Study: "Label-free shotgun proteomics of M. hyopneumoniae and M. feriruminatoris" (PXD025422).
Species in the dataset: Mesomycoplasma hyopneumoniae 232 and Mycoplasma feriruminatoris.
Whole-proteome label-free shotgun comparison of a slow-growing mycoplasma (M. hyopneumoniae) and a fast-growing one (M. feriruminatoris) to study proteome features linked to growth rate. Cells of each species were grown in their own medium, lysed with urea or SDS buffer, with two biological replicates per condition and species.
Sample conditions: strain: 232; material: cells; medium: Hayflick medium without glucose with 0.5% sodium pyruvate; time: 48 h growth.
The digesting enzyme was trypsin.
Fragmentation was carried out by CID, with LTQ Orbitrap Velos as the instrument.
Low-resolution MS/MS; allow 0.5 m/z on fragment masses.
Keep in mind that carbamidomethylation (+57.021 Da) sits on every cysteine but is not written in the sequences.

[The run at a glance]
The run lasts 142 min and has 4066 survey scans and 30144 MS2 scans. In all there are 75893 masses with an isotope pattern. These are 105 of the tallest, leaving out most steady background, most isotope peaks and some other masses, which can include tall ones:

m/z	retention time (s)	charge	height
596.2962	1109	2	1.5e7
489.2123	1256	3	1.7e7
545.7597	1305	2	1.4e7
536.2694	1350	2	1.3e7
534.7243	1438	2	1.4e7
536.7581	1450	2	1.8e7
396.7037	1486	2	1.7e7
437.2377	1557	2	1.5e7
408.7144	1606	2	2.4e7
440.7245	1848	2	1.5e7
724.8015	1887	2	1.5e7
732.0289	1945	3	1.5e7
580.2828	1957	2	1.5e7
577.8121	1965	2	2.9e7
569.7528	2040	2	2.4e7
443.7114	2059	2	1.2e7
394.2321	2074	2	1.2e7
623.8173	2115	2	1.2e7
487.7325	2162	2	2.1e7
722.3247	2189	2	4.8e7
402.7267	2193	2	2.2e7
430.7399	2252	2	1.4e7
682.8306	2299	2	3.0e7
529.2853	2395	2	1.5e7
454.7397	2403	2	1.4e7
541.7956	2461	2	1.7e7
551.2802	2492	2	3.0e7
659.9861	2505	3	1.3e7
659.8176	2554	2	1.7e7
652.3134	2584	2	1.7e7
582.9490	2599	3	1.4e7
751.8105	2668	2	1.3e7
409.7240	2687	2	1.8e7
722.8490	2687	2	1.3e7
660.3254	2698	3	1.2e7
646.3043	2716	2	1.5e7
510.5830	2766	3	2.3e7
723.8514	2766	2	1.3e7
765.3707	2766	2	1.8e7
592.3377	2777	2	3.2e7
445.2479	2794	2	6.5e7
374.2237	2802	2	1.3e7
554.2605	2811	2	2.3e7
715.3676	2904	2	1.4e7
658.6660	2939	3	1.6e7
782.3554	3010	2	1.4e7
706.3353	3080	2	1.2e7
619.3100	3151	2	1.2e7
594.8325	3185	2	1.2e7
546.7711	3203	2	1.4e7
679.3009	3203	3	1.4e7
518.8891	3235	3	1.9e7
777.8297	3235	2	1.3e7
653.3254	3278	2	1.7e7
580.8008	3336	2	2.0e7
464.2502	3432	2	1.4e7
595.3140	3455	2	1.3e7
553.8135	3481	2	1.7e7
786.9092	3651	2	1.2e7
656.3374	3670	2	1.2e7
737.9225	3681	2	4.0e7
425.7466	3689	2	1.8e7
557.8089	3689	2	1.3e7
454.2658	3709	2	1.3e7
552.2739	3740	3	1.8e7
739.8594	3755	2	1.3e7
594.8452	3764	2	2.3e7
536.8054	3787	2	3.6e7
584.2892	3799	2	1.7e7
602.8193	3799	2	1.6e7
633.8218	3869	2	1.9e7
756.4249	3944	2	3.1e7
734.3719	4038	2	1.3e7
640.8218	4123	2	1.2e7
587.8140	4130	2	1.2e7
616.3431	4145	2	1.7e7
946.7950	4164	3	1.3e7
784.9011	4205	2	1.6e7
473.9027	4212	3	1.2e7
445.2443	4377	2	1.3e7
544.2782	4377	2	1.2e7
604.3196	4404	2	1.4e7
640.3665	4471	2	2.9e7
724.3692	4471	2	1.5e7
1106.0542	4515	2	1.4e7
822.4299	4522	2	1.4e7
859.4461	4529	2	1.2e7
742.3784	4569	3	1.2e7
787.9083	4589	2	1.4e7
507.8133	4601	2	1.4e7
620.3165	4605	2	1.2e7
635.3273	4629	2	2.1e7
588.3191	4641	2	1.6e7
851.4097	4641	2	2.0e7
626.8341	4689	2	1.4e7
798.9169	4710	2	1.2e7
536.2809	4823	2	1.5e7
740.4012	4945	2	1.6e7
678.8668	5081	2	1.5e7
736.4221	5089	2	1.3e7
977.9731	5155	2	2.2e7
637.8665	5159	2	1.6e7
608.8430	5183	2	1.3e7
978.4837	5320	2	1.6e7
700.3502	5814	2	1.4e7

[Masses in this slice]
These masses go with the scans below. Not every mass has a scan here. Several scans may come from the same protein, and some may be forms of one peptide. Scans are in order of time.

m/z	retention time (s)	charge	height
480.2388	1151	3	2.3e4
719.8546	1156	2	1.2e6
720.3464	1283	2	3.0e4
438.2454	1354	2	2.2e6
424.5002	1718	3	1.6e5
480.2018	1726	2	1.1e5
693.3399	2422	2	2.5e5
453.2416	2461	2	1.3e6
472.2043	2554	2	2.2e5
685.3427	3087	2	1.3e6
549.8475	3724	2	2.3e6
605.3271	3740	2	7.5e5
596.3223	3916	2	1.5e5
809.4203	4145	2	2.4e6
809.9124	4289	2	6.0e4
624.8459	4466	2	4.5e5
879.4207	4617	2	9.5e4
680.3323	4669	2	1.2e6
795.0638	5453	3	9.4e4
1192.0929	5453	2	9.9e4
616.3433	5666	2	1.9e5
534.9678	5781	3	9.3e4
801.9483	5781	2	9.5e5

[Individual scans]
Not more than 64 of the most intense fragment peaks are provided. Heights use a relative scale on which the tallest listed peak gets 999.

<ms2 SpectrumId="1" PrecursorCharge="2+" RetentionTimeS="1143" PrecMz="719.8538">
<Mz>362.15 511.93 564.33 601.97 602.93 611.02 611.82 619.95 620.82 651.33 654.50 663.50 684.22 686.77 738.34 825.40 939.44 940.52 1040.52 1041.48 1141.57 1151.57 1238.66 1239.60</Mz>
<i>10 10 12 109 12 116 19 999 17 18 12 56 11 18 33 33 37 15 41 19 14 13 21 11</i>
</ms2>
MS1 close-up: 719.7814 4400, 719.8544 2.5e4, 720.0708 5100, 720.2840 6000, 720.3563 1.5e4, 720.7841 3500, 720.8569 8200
Peak assignments: 564.33 is y5, 611.02 is y12-H2O++, 619.95 is y12++, 651.33 is y6, 663.50 is y13++, 738.34 is y7, 825.40 is y8, 939.44 is y9, 940.52 is y9 iso1, 1040.52 is y10, 1041.48 is y10 iso1, 1238.66 is y12, 1239.60 is y12 iso1
Candidate peptides:
1) LSPTTNSSSTTSQK (prob. 0.99)

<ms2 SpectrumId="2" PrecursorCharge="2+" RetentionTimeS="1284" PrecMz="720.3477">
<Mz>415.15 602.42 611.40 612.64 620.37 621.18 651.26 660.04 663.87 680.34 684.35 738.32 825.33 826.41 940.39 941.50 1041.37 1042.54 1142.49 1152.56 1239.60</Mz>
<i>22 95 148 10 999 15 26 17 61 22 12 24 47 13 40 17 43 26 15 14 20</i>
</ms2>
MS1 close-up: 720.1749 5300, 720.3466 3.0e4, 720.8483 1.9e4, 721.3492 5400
Against scan 1, this peptide measures about 0.99 Da heavier. Shared peaks include that scan's y6, y7, y8, y12++ and y13++.
Peak assignments: 611.40 is y12-H2O++, 620.37 is y12++, 651.26 is y6, 663.87 is y13++, 684.35 is b7-H2O, 738.32 is y7, 825.33 is y8, 826.41 is y8 iso1, 940.39 is y9, 941.50 is y9 iso1, 1041.37 is y10, 1042.54 is y10 iso1, 1142.49 is y11
Candidate peptides:
1) LSPTTN(deam)SSSTTSQK (prob. 0.95)

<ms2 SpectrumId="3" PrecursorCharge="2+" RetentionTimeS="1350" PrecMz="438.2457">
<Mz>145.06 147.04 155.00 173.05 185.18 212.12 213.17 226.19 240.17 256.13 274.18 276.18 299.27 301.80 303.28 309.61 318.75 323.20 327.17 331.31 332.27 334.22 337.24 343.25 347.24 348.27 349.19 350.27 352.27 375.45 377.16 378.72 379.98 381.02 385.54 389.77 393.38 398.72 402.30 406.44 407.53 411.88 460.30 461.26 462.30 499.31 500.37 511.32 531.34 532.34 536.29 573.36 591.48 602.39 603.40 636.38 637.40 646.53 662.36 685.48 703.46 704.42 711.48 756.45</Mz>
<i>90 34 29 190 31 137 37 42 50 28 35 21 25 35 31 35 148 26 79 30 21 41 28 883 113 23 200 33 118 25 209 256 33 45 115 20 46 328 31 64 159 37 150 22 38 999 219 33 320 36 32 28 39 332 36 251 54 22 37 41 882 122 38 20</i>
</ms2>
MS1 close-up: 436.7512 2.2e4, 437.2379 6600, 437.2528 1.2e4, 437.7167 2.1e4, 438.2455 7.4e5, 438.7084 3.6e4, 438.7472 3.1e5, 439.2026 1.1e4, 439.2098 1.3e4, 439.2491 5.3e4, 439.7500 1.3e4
Peak assignments: 145.06 is a2, 173.05 is b2, 256.13 is b3-H2O, 274.18 is b3, 276.18 is y2, 327.17 is b4-H2O, 343.25 is y7-H2O++, 347.24 is y3, 352.27 is y7++, 378.72 is y8-H2O++, 460.30 is y4, 461.26 is y4 iso1, 511.32 is b6-H2O, 531.34 is y5, 532.34 is y5 iso1, 602.39 is y6, 603.40 is y6 iso1, 685.48 is y7-H2O, 703.46 is y7, 704.42 is y7 iso1, 711.48 is b8-H2O, 756.45 is y8-H2O
Candidate peptides:
1) TATAAIAEK (prob. 0.99)

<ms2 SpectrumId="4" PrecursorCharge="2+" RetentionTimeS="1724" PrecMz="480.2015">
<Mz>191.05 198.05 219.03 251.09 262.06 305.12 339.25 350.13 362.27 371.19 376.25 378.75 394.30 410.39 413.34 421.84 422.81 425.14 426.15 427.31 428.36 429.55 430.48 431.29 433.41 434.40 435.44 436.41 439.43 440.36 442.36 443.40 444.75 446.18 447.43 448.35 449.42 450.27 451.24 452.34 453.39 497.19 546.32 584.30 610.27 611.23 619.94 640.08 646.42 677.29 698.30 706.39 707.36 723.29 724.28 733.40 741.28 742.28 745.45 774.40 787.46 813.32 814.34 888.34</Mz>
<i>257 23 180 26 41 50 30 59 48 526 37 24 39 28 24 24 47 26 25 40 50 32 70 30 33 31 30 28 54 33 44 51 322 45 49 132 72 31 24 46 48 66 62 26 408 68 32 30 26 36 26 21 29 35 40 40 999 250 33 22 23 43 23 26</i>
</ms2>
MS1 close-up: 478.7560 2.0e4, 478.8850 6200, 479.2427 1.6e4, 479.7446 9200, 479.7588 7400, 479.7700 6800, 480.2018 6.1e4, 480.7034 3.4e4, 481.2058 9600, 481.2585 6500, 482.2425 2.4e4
Peak assignments: 191.05 is a2, 219.03 is b2, 262.06 is y2, 350.13 is b3, 371.19 is y6++, 376.25 is y3, 444.75 is y7++, 446.18 is y4-NH3, 497.19 is b4, 584.30 is b5, 610.27 is y5, 611.23 is y5 iso1, 698.30 is b6, 723.29 is y6-H2O, 724.28 is y6-NH3, 741.28 is y6, 742.28 is y6 iso1, 813.32 is b7, 814.34 is b7 iso1, 888.34 is y7
Candidate peptides:
1) AFMM(ox)SNDK (prob. 0.99)

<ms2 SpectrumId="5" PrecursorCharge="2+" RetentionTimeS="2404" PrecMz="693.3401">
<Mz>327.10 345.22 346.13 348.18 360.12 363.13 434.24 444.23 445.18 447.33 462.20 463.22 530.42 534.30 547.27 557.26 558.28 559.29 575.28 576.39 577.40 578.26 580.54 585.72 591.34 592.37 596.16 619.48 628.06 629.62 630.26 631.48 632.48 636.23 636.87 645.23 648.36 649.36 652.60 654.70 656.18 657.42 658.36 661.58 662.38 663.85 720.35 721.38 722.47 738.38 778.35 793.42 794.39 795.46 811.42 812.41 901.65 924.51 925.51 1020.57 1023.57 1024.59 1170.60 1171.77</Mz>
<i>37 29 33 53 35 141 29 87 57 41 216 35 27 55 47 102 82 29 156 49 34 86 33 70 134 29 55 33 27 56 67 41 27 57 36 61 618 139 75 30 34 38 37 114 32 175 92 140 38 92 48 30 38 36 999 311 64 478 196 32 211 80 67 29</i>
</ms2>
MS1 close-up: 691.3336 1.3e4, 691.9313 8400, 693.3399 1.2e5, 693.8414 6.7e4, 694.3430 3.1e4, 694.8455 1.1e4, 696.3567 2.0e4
Peak assignments: 345.22 is b3-H2O, 346.13 is b3-NH3, 348.18 is y3, 363.13 is b3, 434.24 is a4, 444.23 is b4-H2O, 447.33 is y4, 462.20 is b4, 463.22 is b4 iso1, 534.30 is y5, 547.27 is a5, 557.26 is b5-H2O, 575.28 is b5, 576.39 is b5 iso1, 591.34 is y6, 592.37 is y6 iso1, 630.26 is y7-H2O, 648.36 is y7, 649.36 is y7 iso1, 720.35 is b6-H2O, 721.38 is b6-NH3, 722.47 is b6-NH3 iso1, 738.38 is b6, 778.35 is b7-NH3, 793.42 is y8-H2O, 794.39 is y8-NH3, 811.42 is y8, 812.41 is y8 iso1, 924.51 is y9, 925.51 is y9 iso1, 1020.57 is b10-H2O, 1023.57 is y10, 1024.59 is y10 iso1, 1170.60 is y11, 1171.77 is y11 iso1
Candidate peptides:
1) NTM(ox)VIYGGSVNSK (prob. 0.99)

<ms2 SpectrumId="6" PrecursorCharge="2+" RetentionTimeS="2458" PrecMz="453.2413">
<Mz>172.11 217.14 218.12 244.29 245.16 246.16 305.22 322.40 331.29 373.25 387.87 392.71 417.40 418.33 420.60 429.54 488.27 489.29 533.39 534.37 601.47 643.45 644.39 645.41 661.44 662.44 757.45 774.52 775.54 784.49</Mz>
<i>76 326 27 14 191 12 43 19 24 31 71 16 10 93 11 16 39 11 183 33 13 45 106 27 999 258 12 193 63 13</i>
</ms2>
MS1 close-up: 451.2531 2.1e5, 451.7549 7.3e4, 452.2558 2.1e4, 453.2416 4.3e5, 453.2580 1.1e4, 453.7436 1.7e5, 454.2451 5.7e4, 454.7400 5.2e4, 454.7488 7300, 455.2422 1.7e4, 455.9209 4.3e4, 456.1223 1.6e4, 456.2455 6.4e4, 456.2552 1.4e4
Peak assignments: 217.14 is a2, 245.16 is b2, 305.22 is y3, 331.29 is y6++, 373.25 is b3, 387.87 is y7++, 418.33 is y4, 488.27 is b4, 489.29 is b4 iso1, 533.39 is y5, 534.37 is y5 iso1, 643.45 is y6-H2O, 644.39 is y6-NH3, 645.41 is y6-NH3 iso1, 661.44 is y6, 662.44 is y6 iso1, 774.52 is y7, 775.54 is y7 iso1
Candidate peptides:
1) MLQDLGTK (prob. 0.99)

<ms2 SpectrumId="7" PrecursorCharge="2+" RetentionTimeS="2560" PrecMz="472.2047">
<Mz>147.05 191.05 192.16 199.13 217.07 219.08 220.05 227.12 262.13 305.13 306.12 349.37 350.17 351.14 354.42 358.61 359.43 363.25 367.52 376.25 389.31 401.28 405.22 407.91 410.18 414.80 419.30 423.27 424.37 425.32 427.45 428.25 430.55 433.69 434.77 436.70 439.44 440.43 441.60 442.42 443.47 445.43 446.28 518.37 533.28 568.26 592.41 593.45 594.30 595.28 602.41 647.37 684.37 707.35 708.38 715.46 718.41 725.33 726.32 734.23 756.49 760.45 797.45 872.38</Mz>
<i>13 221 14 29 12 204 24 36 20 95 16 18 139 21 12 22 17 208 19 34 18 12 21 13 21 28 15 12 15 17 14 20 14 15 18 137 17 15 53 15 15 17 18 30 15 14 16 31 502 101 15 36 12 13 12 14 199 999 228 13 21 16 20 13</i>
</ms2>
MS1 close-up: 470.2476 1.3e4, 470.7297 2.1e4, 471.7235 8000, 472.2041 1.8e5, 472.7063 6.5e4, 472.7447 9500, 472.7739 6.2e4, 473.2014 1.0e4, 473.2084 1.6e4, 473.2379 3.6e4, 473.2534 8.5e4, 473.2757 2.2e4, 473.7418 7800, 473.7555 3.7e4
Relative to scan 4, the neutral mass is about 15.99 Da lighter. Shared peaks include that scan's b2, b3 and y3. Shifted by that mass, divided by the ion's charge: that scan's y5 to 594.30, y6 to 725.33, y6++ to 363.25, y7++ to 436.70.
Peak assignments: 191.05 is a2, 219.08 is b2, 350.17 is b3, 351.14 is b3 iso1, 363.25 is y6++, 376.25 is y3, 436.70 is y7++, 594.30 is y5, 595.28 is y5 iso1, 725.33 is y6, 726.32 is y6 iso1
Candidate peptides:
1) AFMMSNDK (prob. 0.99)

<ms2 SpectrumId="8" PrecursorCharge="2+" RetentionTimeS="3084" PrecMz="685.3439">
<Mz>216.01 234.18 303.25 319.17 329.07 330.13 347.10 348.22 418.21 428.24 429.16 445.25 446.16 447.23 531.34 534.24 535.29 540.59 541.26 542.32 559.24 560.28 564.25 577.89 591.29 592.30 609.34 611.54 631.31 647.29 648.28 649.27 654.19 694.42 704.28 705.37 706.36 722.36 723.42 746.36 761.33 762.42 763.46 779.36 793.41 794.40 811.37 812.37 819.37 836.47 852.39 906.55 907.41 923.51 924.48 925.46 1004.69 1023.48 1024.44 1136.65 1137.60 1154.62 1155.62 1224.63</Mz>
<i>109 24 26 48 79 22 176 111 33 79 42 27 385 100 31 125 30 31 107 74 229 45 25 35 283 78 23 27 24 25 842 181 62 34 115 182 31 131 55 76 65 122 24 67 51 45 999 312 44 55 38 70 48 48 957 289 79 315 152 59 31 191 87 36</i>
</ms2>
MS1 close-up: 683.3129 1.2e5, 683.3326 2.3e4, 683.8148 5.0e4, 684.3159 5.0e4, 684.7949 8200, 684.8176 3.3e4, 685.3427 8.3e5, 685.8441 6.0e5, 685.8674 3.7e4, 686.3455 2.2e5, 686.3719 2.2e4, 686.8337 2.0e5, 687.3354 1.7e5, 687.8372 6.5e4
Compared with scan 5, this peptide measures about 15.99 Da lighter. Recurring here: scan 5's y4, y5, y6, y7, y8, y9 and y10. Moved by the same mass: scan 5's b3 to 347.10, b4 to 446.16, b5 to 559.24, b6 to 722.36, y11 to 1154.62.
Peak assignments: 216.01 is b2, 234.18 is y2, 319.17 is a3, 329.07 is b3-H2O, 347.10 is b3, 418.21 is a4, 428.24 is b4-H2O, 446.16 is b4, 447.23 is y4, 531.34 is a5, 534.24 is y5, 535.29 is y5 iso1, 541.26 is b5-H2O, 559.24 is b5, 560.28 is b5 iso1, 577.89 is y11++, 591.29 is y6, 592.30 is y6 iso1, 631.31 is y7-NH3, 648.28 is y7, 649.27 is y7 iso1, 694.42 is a6, 704.28 is b6-H2O, 705.37 is b6-NH3, 706.36 is b6-NH3 iso1, 722.36 is b6, 723.42 is b6 iso1, 761.33 is b7-H2O, 762.42 is b7-NH3, 763.46 is b7-NH3 iso1, 779.36 is b7, 793.41 is y8-H2O, 811.37 is y8, 812.37 is y8 iso1, 819.37 is b8-NH3, 836.47 is b8, 923.51 is b9, 924.48 is y9, 925.46 is y9 iso1, 1023.48 is y10, 1024.44 is y10 iso1, 1154.62 is y11, 1155.62 is y11 iso1
Candidate peptides:
1) NTMVIYGGSVNSK (prob. 0.99)

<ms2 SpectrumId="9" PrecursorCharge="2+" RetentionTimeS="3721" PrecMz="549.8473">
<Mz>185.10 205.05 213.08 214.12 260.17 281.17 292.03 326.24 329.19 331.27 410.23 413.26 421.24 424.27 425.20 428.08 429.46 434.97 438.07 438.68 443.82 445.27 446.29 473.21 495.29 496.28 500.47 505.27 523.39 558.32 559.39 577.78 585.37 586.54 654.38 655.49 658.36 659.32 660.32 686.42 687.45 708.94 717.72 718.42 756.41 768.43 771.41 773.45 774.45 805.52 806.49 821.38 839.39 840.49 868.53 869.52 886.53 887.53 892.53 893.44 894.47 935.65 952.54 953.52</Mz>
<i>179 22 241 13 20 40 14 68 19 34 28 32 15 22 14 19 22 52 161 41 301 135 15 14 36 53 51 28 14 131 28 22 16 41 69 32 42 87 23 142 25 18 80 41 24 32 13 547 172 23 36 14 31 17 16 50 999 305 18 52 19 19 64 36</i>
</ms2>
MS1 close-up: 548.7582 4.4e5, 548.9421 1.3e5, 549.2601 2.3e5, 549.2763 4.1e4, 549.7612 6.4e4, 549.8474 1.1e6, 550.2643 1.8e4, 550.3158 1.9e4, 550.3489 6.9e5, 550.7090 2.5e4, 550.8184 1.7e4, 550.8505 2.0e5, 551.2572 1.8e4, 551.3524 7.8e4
Peak assignments: 185.10 is a2, 213.08 is b2, 260.17 is y2, 326.24 is b3, 331.27 is y3, 413.26 is b4, 443.82 is y8++, 445.27 is y4, 446.29 is y4 iso1, 500.47 is y9++, 558.32 is y5, 559.39 is y5 iso1, 654.38 is b6, 655.49 is b6 iso1, 686.42 is y6, 687.45 is y6 iso1, 756.41 is y7-NH3, 768.43 is b7, 773.45 is y7, 774.45 is y7 iso1, 839.39 is b8, 840.49 is b8 iso1, 869.52 is y8-NH3, 886.53 is y8, 887.53 is y8 iso1, 952.54 is b9, 953.52 is b9 iso1
Candidate peptides:
1) VIISQINAIK (prob. 0.99)

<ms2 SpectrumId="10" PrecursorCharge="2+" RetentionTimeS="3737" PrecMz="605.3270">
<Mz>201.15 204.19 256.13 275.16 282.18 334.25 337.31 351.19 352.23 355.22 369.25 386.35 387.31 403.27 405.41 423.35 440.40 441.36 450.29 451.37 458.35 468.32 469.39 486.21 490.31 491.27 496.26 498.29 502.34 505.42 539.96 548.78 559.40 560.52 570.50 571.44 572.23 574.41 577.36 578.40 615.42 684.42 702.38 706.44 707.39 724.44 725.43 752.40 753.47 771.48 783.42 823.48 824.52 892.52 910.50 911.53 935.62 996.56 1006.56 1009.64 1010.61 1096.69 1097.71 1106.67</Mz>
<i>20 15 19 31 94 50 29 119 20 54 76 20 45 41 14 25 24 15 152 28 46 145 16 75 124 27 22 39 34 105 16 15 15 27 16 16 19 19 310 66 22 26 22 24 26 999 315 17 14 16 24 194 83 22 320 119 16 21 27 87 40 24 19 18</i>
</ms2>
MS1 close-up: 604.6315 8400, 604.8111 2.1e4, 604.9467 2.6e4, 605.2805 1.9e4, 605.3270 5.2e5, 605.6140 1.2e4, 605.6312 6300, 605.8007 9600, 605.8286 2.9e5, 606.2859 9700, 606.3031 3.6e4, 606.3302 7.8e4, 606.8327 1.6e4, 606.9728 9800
Peak assignments: 201.15 is b2, 204.19 is y2, 275.16 is y3, 282.18 is b3-H2O, 369.25 is b4-H2O, 387.31 is b4, 403.27 is y4, 458.35 is a5, 468.32 is b5-H2O, 469.39 is b5-H2O iso1, 486.21 is b5, 490.31 is y5, 491.27 is y5 iso1, 505.42 is y10++, 577.36 is y6, 578.40 is y6 iso1, 615.42 is b6-H2O, 702.38 is b7-H2O, 706.44 is y7-H2O, 707.39 is y7-NH3, 724.44 is y7, 725.43 is y7 iso1, 823.48 is y8, 824.52 is y8 iso1, 892.52 is y9-H2O, 910.50 is y9, 911.53 is y9 iso1, 1006.56 is b10, 1009.64 is y10, 1010.61 is y10 iso1, 1096.69 is y11, 1097.71 is y11 iso1
Candidate peptides:
1) LSVSVFSSQAGK (prob. 0.99)

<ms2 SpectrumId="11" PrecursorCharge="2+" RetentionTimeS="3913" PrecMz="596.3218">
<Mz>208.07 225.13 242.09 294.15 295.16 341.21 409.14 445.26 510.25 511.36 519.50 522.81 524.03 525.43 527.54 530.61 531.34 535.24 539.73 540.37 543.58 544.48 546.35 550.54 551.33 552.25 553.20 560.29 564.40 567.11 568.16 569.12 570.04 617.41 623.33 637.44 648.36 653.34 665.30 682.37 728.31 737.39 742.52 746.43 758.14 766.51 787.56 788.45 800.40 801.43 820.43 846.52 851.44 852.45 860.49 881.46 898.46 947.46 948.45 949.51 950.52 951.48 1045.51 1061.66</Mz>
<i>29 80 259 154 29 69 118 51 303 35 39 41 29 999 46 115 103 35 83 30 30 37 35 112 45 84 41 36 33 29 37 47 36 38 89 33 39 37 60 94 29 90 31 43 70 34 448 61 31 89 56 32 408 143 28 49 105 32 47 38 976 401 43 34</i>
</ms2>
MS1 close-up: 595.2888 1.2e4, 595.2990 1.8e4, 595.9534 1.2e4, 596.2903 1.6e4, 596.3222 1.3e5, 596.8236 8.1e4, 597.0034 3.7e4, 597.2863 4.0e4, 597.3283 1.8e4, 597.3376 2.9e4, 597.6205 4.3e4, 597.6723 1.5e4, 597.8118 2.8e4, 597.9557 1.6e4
Peak assignments: 225.13 is b2-NH3, 242.09 is b2, 294.15 is y2, 341.21 is b3, 409.14 is y3, 510.25 is y4, 511.36 is y4 iso1, 539.73 is y9++, 552.25 is b5-NH3, 553.20 is b5-NH3 iso1, 623.33 is y5, 665.30 is b6-NH3, 682.37 is b6, 737.39 is y6, 851.44 is y7, 852.45 is y7 iso1, 881.46 is b8-NH3, 898.46 is b8, 950.52 is y8, 951.48 is y8 iso1, 1045.51 is b9
Candidate peptides:
1) LQVNNITDFK (prob. 0.99)

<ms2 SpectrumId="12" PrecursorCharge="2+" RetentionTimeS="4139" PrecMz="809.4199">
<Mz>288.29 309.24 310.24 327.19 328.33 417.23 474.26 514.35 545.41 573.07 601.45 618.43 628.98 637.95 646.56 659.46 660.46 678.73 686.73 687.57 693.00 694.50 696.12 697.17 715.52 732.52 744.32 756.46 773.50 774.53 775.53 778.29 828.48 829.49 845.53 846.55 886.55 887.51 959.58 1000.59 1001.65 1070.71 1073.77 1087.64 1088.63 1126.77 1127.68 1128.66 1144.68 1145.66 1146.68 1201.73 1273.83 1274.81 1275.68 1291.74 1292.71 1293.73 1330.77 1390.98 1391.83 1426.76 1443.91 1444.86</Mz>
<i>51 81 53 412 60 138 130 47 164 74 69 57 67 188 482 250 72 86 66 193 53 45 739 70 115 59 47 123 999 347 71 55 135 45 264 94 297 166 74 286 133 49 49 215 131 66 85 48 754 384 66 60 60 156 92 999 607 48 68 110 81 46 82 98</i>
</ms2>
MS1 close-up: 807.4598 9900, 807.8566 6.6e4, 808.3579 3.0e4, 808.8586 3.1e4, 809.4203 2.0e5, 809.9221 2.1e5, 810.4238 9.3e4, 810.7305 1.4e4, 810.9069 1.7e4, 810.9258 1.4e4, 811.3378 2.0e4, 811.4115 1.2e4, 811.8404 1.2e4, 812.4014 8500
Peak assignments: 288.29 is y2, 309.24 is b3-H2O, 327.19 is b3, 417.23 is y3, 474.26 is b4, 514.35 is b5-NH3, 545.41 is y4, 573.07 is y10++, 601.45 is b6-NH3, 618.43 is b6, 646.56 is y11++, 659.46 is y5, 660.46 is y5 iso1, 696.12 is y12++, 715.52 is b7-NH3, 732.52 is b7, 756.46 is y6-NH3, 773.50 is y6, 774.53 is y6 iso1, 828.48 is b8-NH3, 829.49 is b8-NH3 iso1, 845.53 is b8, 846.55 is b8 iso1, 886.55 is y7, 887.51 is y7 iso1, 959.58 is b9, 1000.59 is y8, 1001.65 is y8 iso1, 1070.71 is y9-NH3, 1073.77 is b10, 1087.64 is y9, 1088.63 is y9 iso1, 1126.77 is y10-H2O, 1127.68 is y10-NH3, 1128.66 is y10-NH3 iso1, 1144.68 is y10, 1145.66 is y10 iso1, 1201.73 is b11, 1273.83 is y11-H2O, 1291.74 is y11, 1292.71 is y11 iso1, 1330.77 is b12, 1390.98 is y12, 1391.83 is y12 iso1, 1426.76 is b13-NH3, 1443.91 is b13
Candidate peptides:
1) NLVFGSNINNQEIR (prob. 0.99)

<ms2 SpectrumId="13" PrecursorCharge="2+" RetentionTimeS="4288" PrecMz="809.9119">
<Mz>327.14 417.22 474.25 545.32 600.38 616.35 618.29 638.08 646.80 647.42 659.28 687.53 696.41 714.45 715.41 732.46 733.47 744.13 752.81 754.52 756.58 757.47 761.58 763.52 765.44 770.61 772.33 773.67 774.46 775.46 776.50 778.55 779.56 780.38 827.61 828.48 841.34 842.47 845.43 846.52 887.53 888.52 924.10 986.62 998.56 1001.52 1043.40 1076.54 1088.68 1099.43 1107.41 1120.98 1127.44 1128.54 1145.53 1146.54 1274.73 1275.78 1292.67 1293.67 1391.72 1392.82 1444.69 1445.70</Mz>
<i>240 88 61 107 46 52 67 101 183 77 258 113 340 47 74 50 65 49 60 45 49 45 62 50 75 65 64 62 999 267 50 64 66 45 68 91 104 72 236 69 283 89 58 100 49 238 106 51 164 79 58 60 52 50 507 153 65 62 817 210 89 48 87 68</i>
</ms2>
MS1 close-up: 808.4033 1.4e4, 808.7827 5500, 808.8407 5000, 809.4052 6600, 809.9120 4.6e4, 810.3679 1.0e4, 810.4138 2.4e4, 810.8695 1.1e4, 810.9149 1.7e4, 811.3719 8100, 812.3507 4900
Relative to scan 12, this peptide measures about 0.98 Da heavier. Recurring here: scan 12's b6, b7, b8, y3, y4, y5, y11++ and y12++.
Peak assignments: 327.14 is b3, 417.22 is y3, 474.25 is b4, 545.32 is y4, 600.38 is b6-H2O, 618.29 is b6, 646.80 is y11++, 659.28 is y5, 687.53 is y12-H2O++, 696.41 is y12++, 714.45 is b7-H2O, 715.41 is b7-NH3, 732.46 is b7, 752.81 is y13++, 774.46 is y6, 775.46 is y6 iso1, 828.48 is b8-NH3, 845.43 is b8, 846.52 is b8 iso1, 887.53 is y7, 888.52 is y7 iso1, 1001.52 is y8, 1088.68 is y9, 1145.53 is y10, 1146.54 is y10 iso1, 1274.73 is y11-H2O, 1275.78 is y11-H2O iso1, 1292.67 is y11, 1293.67 is y11 iso1, 1391.72 is y12, 1392.82 is y12 iso1, 1444.69 is b13, 1445.70 is b13 iso1
Candidate peptides:
1) NLVFGSNIN(deam)NQEIR (prob. 0.90)
2) NLVFGSNINN(deam)QEIR (prob. 0.05)
The peaks do not settle the modification site.

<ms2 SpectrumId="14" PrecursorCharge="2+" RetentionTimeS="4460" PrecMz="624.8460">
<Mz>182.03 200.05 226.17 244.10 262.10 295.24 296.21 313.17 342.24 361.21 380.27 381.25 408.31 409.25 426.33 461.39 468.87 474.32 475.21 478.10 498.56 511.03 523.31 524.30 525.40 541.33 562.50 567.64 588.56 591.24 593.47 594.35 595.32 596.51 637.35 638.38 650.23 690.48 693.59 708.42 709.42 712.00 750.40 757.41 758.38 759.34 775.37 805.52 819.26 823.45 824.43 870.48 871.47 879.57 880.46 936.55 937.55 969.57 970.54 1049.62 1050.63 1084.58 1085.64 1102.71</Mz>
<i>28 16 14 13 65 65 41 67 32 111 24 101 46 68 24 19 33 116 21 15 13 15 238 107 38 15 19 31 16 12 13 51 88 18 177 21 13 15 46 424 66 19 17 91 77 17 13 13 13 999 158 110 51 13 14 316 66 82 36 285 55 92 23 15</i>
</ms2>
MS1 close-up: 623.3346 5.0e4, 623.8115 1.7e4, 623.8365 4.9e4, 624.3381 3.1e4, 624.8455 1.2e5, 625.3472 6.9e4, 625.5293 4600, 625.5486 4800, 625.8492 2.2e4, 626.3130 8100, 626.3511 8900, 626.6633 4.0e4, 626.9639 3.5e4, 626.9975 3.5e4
Peak assignments: 182.03 is b2-H2O, 262.10 is y2, 295.24 is b3-H2O, 313.17 is b3, 361.21 is y3, 408.31 is b4-H2O, 409.25 is b4-NH3, 426.33 is b4, 468.87 is y8++, 474.32 is y4, 475.21 is y4 iso1, 523.31 is b5-H2O, 541.33 is b5, 594.35 is b6-H2O, 595.32 is b6-NH3, 596.51 is b6-NH3 iso1, 637.35 is y5, 638.38 is y5 iso1, 708.42 is y6, 709.42 is y6 iso1, 757.41 is b7-H2O, 775.37 is b7, 823.45 is y7, 824.43 is y7 iso1, 870.48 is b8-H2O, 936.55 is y8, 937.55 is y8 iso1, 969.57 is b9-H2O, 1049.62 is y9, 1050.63 is y9 iso1, 1084.58 is b10-H2O
Candidate peptides:
1) QALIDAYIVDK (prob. 0.99)

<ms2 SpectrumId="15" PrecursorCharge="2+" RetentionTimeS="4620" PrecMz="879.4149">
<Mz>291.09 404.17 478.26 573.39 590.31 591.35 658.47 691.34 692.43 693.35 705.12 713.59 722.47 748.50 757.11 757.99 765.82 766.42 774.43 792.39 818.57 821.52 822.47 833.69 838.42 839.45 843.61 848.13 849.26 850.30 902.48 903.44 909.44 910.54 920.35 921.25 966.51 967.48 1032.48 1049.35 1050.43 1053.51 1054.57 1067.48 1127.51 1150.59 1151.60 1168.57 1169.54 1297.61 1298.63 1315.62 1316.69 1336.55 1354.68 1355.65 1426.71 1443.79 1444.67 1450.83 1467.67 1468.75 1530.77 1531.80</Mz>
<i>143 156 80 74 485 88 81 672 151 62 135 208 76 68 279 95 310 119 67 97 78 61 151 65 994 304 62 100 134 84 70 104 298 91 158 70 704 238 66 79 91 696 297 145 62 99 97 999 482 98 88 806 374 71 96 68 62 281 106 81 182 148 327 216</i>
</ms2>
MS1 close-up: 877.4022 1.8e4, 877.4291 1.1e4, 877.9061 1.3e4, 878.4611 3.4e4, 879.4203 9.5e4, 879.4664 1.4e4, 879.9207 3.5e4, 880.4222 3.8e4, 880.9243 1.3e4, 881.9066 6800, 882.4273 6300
Peak assignments: 291.09 is y3, 404.17 is y4, 590.31 is y6 or b5, 658.47 is y13++, 691.34 is y7, 692.43 is y7 iso1, 722.47 is y14++, 765.82 is y15++, 774.43 is b7-H2O, 792.39 is b7, 822.47 is y16++, 838.42 is y8, 839.45 is y8 iso1, 849.26 is b8, 850.30 is b8 iso1, 902.48 is b9-H2O, 903.44 is b9-NH3, 909.44 is y9, 910.54 is y9 iso1, 920.35 is b9, 921.25 is b9 iso1, 966.51 is y10, 967.48 is y10 iso1, 1049.35 is b10-H2O, 1050.43 is b10-NH3, 1053.51 is y11, 1054.57 is y11 iso1, 1067.48 is b10, 1150.59 is b11-H2O or y12-H2O, 1168.57 is y12, 1169.54 is y12 iso1, 1297.61 is y13-H2O, 1315.62 is y13, 1316.69 is y13 iso1, 1336.55 is b13-H2O, 1354.68 is b13, 1355.65 is b13 iso1, 1426.71 is y14-NH3, 1443.79 is y14, 1444.67 is y14 iso1, 1467.67 is b14, 1468.75 is b14 iso1, 1530.77 is y15, 1531.80 is y15 iso1
Candidate peptides:
1) NLSQFDSGAFTGEISGK (prob. 0.90)

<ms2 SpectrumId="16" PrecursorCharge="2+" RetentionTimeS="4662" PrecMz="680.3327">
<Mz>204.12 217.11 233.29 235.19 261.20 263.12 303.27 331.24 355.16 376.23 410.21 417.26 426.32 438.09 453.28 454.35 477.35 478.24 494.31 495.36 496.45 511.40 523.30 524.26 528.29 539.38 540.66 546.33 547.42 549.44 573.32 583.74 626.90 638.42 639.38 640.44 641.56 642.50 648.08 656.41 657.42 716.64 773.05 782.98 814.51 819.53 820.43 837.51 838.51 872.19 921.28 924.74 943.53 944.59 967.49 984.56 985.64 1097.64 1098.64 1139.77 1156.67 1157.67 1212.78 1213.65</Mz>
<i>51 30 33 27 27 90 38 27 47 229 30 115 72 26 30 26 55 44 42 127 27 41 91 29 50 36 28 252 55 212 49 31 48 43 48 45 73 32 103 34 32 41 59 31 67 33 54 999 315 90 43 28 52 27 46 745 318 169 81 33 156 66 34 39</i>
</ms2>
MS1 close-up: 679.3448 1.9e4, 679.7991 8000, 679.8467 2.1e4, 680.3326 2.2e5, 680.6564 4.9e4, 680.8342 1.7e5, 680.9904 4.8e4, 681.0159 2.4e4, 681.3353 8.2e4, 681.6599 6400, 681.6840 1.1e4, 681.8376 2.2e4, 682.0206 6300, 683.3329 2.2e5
Peak assignments: 204.12 is y2, 235.19 is a2, 263.12 is b2, 303.27 is y3, 376.23 is b3, 417.26 is y4, 495.36 is a4, 523.30 is b4, 524.26 is b4 iso1, 528.29 is y5-H2O, 546.33 is y5, 547.42 is y5 iso1, 549.44 is y9++, 656.41 is y6-H2O, 814.51 is b6, 819.53 is y7-H2O, 820.43 is y7-NH3, 837.51 is y7, 838.51 is y7 iso1, 943.53 is b7, 944.59 is b7 iso1, 967.49 is y8-NH3, 984.56 is y8, 985.64 is y8 iso1, 1097.64 is y9, 1098.64 is y9 iso1, 1156.67 is b9, 1157.67 is b9 iso1, 1212.78 is y10, 1213.65 is b10
Candidate peptides:
1) FDIFYQENVGK (prob. 0.99)

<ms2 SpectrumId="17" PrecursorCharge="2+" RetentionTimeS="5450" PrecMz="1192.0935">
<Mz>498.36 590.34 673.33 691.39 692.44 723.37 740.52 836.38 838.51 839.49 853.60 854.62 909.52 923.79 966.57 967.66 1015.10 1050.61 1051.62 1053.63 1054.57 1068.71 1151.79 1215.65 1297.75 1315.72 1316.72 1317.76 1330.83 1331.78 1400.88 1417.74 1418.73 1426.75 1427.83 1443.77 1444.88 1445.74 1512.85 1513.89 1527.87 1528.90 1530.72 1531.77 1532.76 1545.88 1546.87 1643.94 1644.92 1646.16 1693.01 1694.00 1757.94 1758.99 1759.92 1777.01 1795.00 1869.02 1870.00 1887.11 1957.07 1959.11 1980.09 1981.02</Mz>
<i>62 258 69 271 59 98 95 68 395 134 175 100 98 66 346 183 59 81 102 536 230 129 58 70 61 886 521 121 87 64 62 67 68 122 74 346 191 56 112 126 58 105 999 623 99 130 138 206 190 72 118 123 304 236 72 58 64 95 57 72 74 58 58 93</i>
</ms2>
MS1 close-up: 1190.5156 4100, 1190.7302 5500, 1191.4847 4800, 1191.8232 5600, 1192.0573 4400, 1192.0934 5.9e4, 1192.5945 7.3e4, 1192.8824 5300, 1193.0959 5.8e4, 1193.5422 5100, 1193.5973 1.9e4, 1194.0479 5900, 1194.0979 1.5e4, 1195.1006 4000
Relative to scan 15, this peptide measures about 625.36 Da heavier. The peaks in common include scan 15's y7, y8, y9, y10, y11, y13, y14 and y15. Shifted by that mass: that scan's b7 to 1417.74 (b13 here), b9 to 1545.88 (b15 here), b10 to 1693.01 (b16 here), b13 to 1980.09 (b19 here).
Peak assignments: 498.36 is b5, 590.34 is y6, 673.33 is y7-H2O, 691.39 is y7, 692.44 is y7 iso1, 723.37 is b7-NH3, 740.52 is b7, 838.51 is y8, 839.49 is y8 iso1, 853.60 is b8, 854.62 is b8 iso1, 909.52 is y9, 966.57 is y10, 967.66 is y10 iso1, 1050.61 is b10-H2O, 1051.62 is b10-NH3, 1053.63 is y11, 1054.57 is y11 iso1, 1068.71 is b10, 1215.65 is b11, 1297.75 is y13-H2O, 1315.72 is y13, 1316.72 is y13 iso1, 1330.83 is b12, 1331.78 is b12 iso1, 1400.88 is b13-NH3, 1417.74 is b13, 1418.73 is b13 iso1, 1426.75 is y14-NH3, 1427.83 is y14-NH3 iso1, 1443.77 is y14, 1444.88 is y14 iso1, 1512.85 is y15-H2O, 1527.87 is b15-H2O, 1528.90 is b15-NH3, 1530.72 is y15, 1531.77 is y15 iso1, 1545.88 is b15, 1546.87 is b15 iso1, 1643.94 is y16, 1644.92 is y16 iso1, 1693.01 is b16, 1694.00 is b16 iso1, 1757.94 is y17, 1758.99 is y17 iso1, 1777.01 is b17-NH3, 1869.02 is y18-NH3, 1870.00 is y18-NH3 iso1, 1957.07 is y19, 1980.09 is b19
Candidate peptides:
1) LEIAAQNLSQFDSGAFTGEISGK (prob. 0.99)

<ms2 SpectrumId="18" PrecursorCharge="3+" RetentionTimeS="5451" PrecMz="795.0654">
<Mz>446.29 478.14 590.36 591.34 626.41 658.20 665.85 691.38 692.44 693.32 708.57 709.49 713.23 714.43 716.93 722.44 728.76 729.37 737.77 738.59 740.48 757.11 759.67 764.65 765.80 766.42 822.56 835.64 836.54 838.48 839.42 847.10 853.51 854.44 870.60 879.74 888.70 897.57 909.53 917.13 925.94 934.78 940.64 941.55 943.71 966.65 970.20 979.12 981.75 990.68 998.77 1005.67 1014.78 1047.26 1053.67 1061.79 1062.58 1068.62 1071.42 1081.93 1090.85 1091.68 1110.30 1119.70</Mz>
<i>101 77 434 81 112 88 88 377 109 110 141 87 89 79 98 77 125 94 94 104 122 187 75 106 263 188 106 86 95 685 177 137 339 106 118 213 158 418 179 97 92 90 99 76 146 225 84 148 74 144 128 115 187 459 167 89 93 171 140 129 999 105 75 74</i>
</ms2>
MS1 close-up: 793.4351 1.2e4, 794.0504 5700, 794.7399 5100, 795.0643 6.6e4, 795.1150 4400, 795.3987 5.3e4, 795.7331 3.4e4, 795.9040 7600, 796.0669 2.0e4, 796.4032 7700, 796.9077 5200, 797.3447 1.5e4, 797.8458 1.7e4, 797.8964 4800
The same neutral mass as scan 17, at another charge and at about the same time. Recurring here: scan 17's b7, b8, b10, y6, y7, y8, y9 and y10.
Peak assignments: 590.36 is y6, 591.34 is y6 iso1, 626.41 is b6, 665.85 is b12++, 691.38 is y7, 692.44 is y7 iso1, 740.48 is b7, 765.80 is y15++, 822.56 is y16++, 836.54 is b8-NH3, 838.48 is y8, 839.42 is y8 iso1, 847.10 is b16++, 853.51 is b8, 854.44 is b8 iso1, 879.74 is y17++, 897.57 is b17++, 909.53 is y9, 917.13 is b18-H2O++, 925.94 is b18++, 940.64 is b9, 941.55 is b9 iso1, 943.71 is y18++, 966.65 is y10, 979.12 is y19++, 981.75 is b19-H2O++, 990.68 is b19++, 1014.78 is y20++, 1047.26 is b20++, 1068.62 is b10, 1090.85 is b21++, 1110.30 is b22-H2O++
Candidate peptides:
1) LEIAAQNLSQFDSGAFTGEISGK (prob. 0.99)

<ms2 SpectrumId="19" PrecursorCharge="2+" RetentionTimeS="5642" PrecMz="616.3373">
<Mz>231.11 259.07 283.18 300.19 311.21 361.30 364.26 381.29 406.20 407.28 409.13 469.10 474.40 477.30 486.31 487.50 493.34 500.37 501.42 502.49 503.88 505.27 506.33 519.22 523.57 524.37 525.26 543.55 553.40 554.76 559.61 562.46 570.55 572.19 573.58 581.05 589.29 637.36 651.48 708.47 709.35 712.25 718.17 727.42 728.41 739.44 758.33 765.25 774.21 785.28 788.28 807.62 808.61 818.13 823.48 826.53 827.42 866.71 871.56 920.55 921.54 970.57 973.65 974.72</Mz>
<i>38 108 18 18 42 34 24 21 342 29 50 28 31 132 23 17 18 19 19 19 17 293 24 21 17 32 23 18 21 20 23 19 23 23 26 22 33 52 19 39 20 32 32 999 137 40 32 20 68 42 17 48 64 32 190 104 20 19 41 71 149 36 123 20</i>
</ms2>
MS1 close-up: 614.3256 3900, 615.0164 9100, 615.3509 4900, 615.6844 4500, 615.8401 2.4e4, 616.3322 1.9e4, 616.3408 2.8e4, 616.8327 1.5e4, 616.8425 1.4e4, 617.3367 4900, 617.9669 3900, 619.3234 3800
Compared with scan 14, the neutral mass is about 17.02 Da lighter. Recurring here: scan 14's y3, y4, y5, y6 and y7. Moved by the same mass: scan 14's b5 to 524.37.
Peak assignments: 361.30 is y3, 381.29 is a4, 474.40 is y4, 524.37 is b5, 637.36 is y5, 708.47 is y6, 709.35 is y6 iso1, 823.48 is y7, 871.56 is b8, 970.57 is b9
Candidate peptides:
1) (pyro)-QALIDAYIVDK (prob. 0.90)

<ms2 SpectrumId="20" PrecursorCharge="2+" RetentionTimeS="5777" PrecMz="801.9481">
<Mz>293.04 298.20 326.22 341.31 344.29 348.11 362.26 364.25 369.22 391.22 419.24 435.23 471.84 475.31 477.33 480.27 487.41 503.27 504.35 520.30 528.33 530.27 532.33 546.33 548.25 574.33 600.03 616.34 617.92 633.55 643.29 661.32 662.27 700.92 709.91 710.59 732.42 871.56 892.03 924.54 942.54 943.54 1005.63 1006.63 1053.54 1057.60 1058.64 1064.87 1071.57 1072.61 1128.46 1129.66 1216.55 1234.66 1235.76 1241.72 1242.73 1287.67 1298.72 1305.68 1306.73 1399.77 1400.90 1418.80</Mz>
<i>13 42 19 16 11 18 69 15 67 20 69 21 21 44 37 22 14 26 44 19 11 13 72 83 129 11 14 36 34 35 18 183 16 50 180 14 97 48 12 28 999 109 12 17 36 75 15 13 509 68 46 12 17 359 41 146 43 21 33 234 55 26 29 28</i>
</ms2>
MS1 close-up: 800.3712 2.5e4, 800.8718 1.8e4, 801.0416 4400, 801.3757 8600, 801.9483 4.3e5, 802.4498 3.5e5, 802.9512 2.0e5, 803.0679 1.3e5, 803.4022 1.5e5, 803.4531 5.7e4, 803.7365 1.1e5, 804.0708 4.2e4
Peak assignments: 298.20 is b3, 362.26 is y4, 369.22 is b4, 471.84 is y9++, 475.31 is y5, 504.35 is a5, 532.33 is b5, 546.33 is y6, 617.92 is y11++, 661.32 is b6, 662.27 is b6 iso1, 709.91 is y13++, 732.42 is y7, 871.56 is b8, 924.54 is y9-H2O, 942.54 is y9, 943.54 is y9 iso1, 1053.54 is y10-H2O, 1057.60 is b9, 1058.64 is b9 iso1, 1071.57 is y10, 1072.61 is y10 iso1, 1234.66 is y11, 1235.76 is y11 iso1, 1241.72 is b11, 1242.73 is b11 iso1, 1287.67 is y12-H2O, 1298.72 is b12, 1305.68 is y12, 1306.73 is y12 iso1, 1399.77 is b13, 1400.90 is y13-H2O, 1418.80 is y13
Candidate peptides:
1) AIIAYEPIWAIGTGK (prob. 0.99)

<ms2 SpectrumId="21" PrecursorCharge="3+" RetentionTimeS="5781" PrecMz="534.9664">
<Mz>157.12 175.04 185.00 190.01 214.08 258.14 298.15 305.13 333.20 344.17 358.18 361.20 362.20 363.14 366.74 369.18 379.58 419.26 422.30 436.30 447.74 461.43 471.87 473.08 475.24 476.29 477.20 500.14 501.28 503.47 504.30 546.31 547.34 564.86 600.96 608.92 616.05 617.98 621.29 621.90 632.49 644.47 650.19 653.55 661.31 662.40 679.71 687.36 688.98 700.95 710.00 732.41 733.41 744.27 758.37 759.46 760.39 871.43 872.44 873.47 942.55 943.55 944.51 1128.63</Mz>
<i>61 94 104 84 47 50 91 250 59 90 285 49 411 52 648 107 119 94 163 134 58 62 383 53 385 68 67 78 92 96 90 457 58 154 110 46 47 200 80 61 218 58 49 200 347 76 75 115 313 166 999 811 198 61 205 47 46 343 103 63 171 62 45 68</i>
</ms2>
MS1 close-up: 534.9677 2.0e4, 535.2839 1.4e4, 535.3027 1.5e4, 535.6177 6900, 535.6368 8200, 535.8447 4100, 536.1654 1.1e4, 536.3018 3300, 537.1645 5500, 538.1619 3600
Same neutral mass as scan 20, in a different charge state and at about the same time. The peaks in common include scan 20's y4, y5, y6, y7, y9, y9++, y11++ and y13++.
Peak assignments: 157.12 is a2, 185.00 is b2 or b4++, 298.15 is b3, 305.13 is y3, 344.17 is y4-H2O, 358.18 is y7-NH3++ or y7-H2O++, 362.20 is y4, 363.14 is y4 iso1, 366.74 is y7++, 369.18 is b4, 379.58 is b7++, 436.30 is b8++, 471.87 is y9++, 475.24 is y5, 476.29 is y5 iso1, 546.31 is y6, 547.34 is y6 iso1, 564.86 is b10++, 608.92 is y11-H2O++, 617.98 is y11++, 621.29 is b11++, 653.55 is y12++, 661.31 is b6, 662.40 is b6 iso1, 710.00 is y13++, 732.41 is y7, 733.41 is y7 iso1, 758.37 is b7, 759.46 is b7 iso1, 871.43 is b8, 872.44 is b8 iso1, 942.55 is y9, 943.55 is y9 iso1, 1128.63 is b10
Candidate peptides:
1) AIIAYEPIWAIGTGK (prob. 0.99)

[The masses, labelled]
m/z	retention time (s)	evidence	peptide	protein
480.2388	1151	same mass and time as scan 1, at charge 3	LSPTTNSSSTTSQK	Uncharacterized protein (A0A223M9X2)
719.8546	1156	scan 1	LSPTTNSSSTTSQK	Uncharacterized protein (A0A223M9X2)
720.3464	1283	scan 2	LSPTTN(deam)SSSTTSQK	Uncharacterized protein (A0A223M9X2)
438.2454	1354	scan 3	TATAAIAEK	tpiA
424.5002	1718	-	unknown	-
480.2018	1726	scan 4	AFMM(ox)SNDK	Uncharacterized protein (A0A223M9X2)
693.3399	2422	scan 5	NTM(ox)VIYGGSVNSK	tpiA
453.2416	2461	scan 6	MLQDLGTK	tpiA
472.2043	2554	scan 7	AFMMSNDK	Uncharacterized protein (A0A223M9X2)
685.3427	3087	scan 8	NTMVIYGGSVNSK	tpiA
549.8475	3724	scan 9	VIISQINAIK	tpiA
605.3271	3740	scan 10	LSVSVFSSQAGK	Uncharacterized protein (A0A223M9X2)
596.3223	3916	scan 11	LQVNNITDFK	Uncharacterized protein (A0A223M9X2)
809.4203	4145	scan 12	NLVFGSNINNQEIR	Uncharacterized protein (A0A223M9X2)
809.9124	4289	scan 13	NLVFGSNIN(deam)NQEIR (site uncertain)	Uncharacterized protein (A0A223M9X2)
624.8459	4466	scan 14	QALIDAYIVDK	Uncharacterized protein (A0A223M9X2)
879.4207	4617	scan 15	NLSQFDSGAFTGEISGK	tpiA
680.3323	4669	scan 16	FDIFYQENVGK	tpiA
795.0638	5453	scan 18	LEIAAQNLSQFDSGAFTGEISGK	tpiA
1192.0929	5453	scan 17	LEIAAQNLSQFDSGAFTGEISGK	tpiA
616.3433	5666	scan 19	(pyro)-QALIDAYIVDK	Uncharacterized protein (A0A223M9X2)
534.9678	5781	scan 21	AIIAYEPIWAIGTGK	tpiA
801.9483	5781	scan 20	AIIAYEPIWAIGTGK	tpiA

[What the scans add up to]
- Scans 1, 2, 4, 7, 10, 11, 12, 13, 14 and 19: 6 peptides of Uncharacterized protein (CIB43_00355, A0A223M9X2, Mesomycoplasma hyopneumoniae). These scans cover residues 725-738, 752-761, 866-877 and 936-968 of its 969 residues.
- Scans 3, 5, 6, 8, 9, 15, 16, 17, 18, 20 and 21: 8 peptides of Triosephosphate isomerase (tpiA, P0C0J6, Mesomycoplasma hyopneumoniae). These scans cover residues 25-35, 62-92, 145-154, 162-185 and 197-209 of its 242 residues.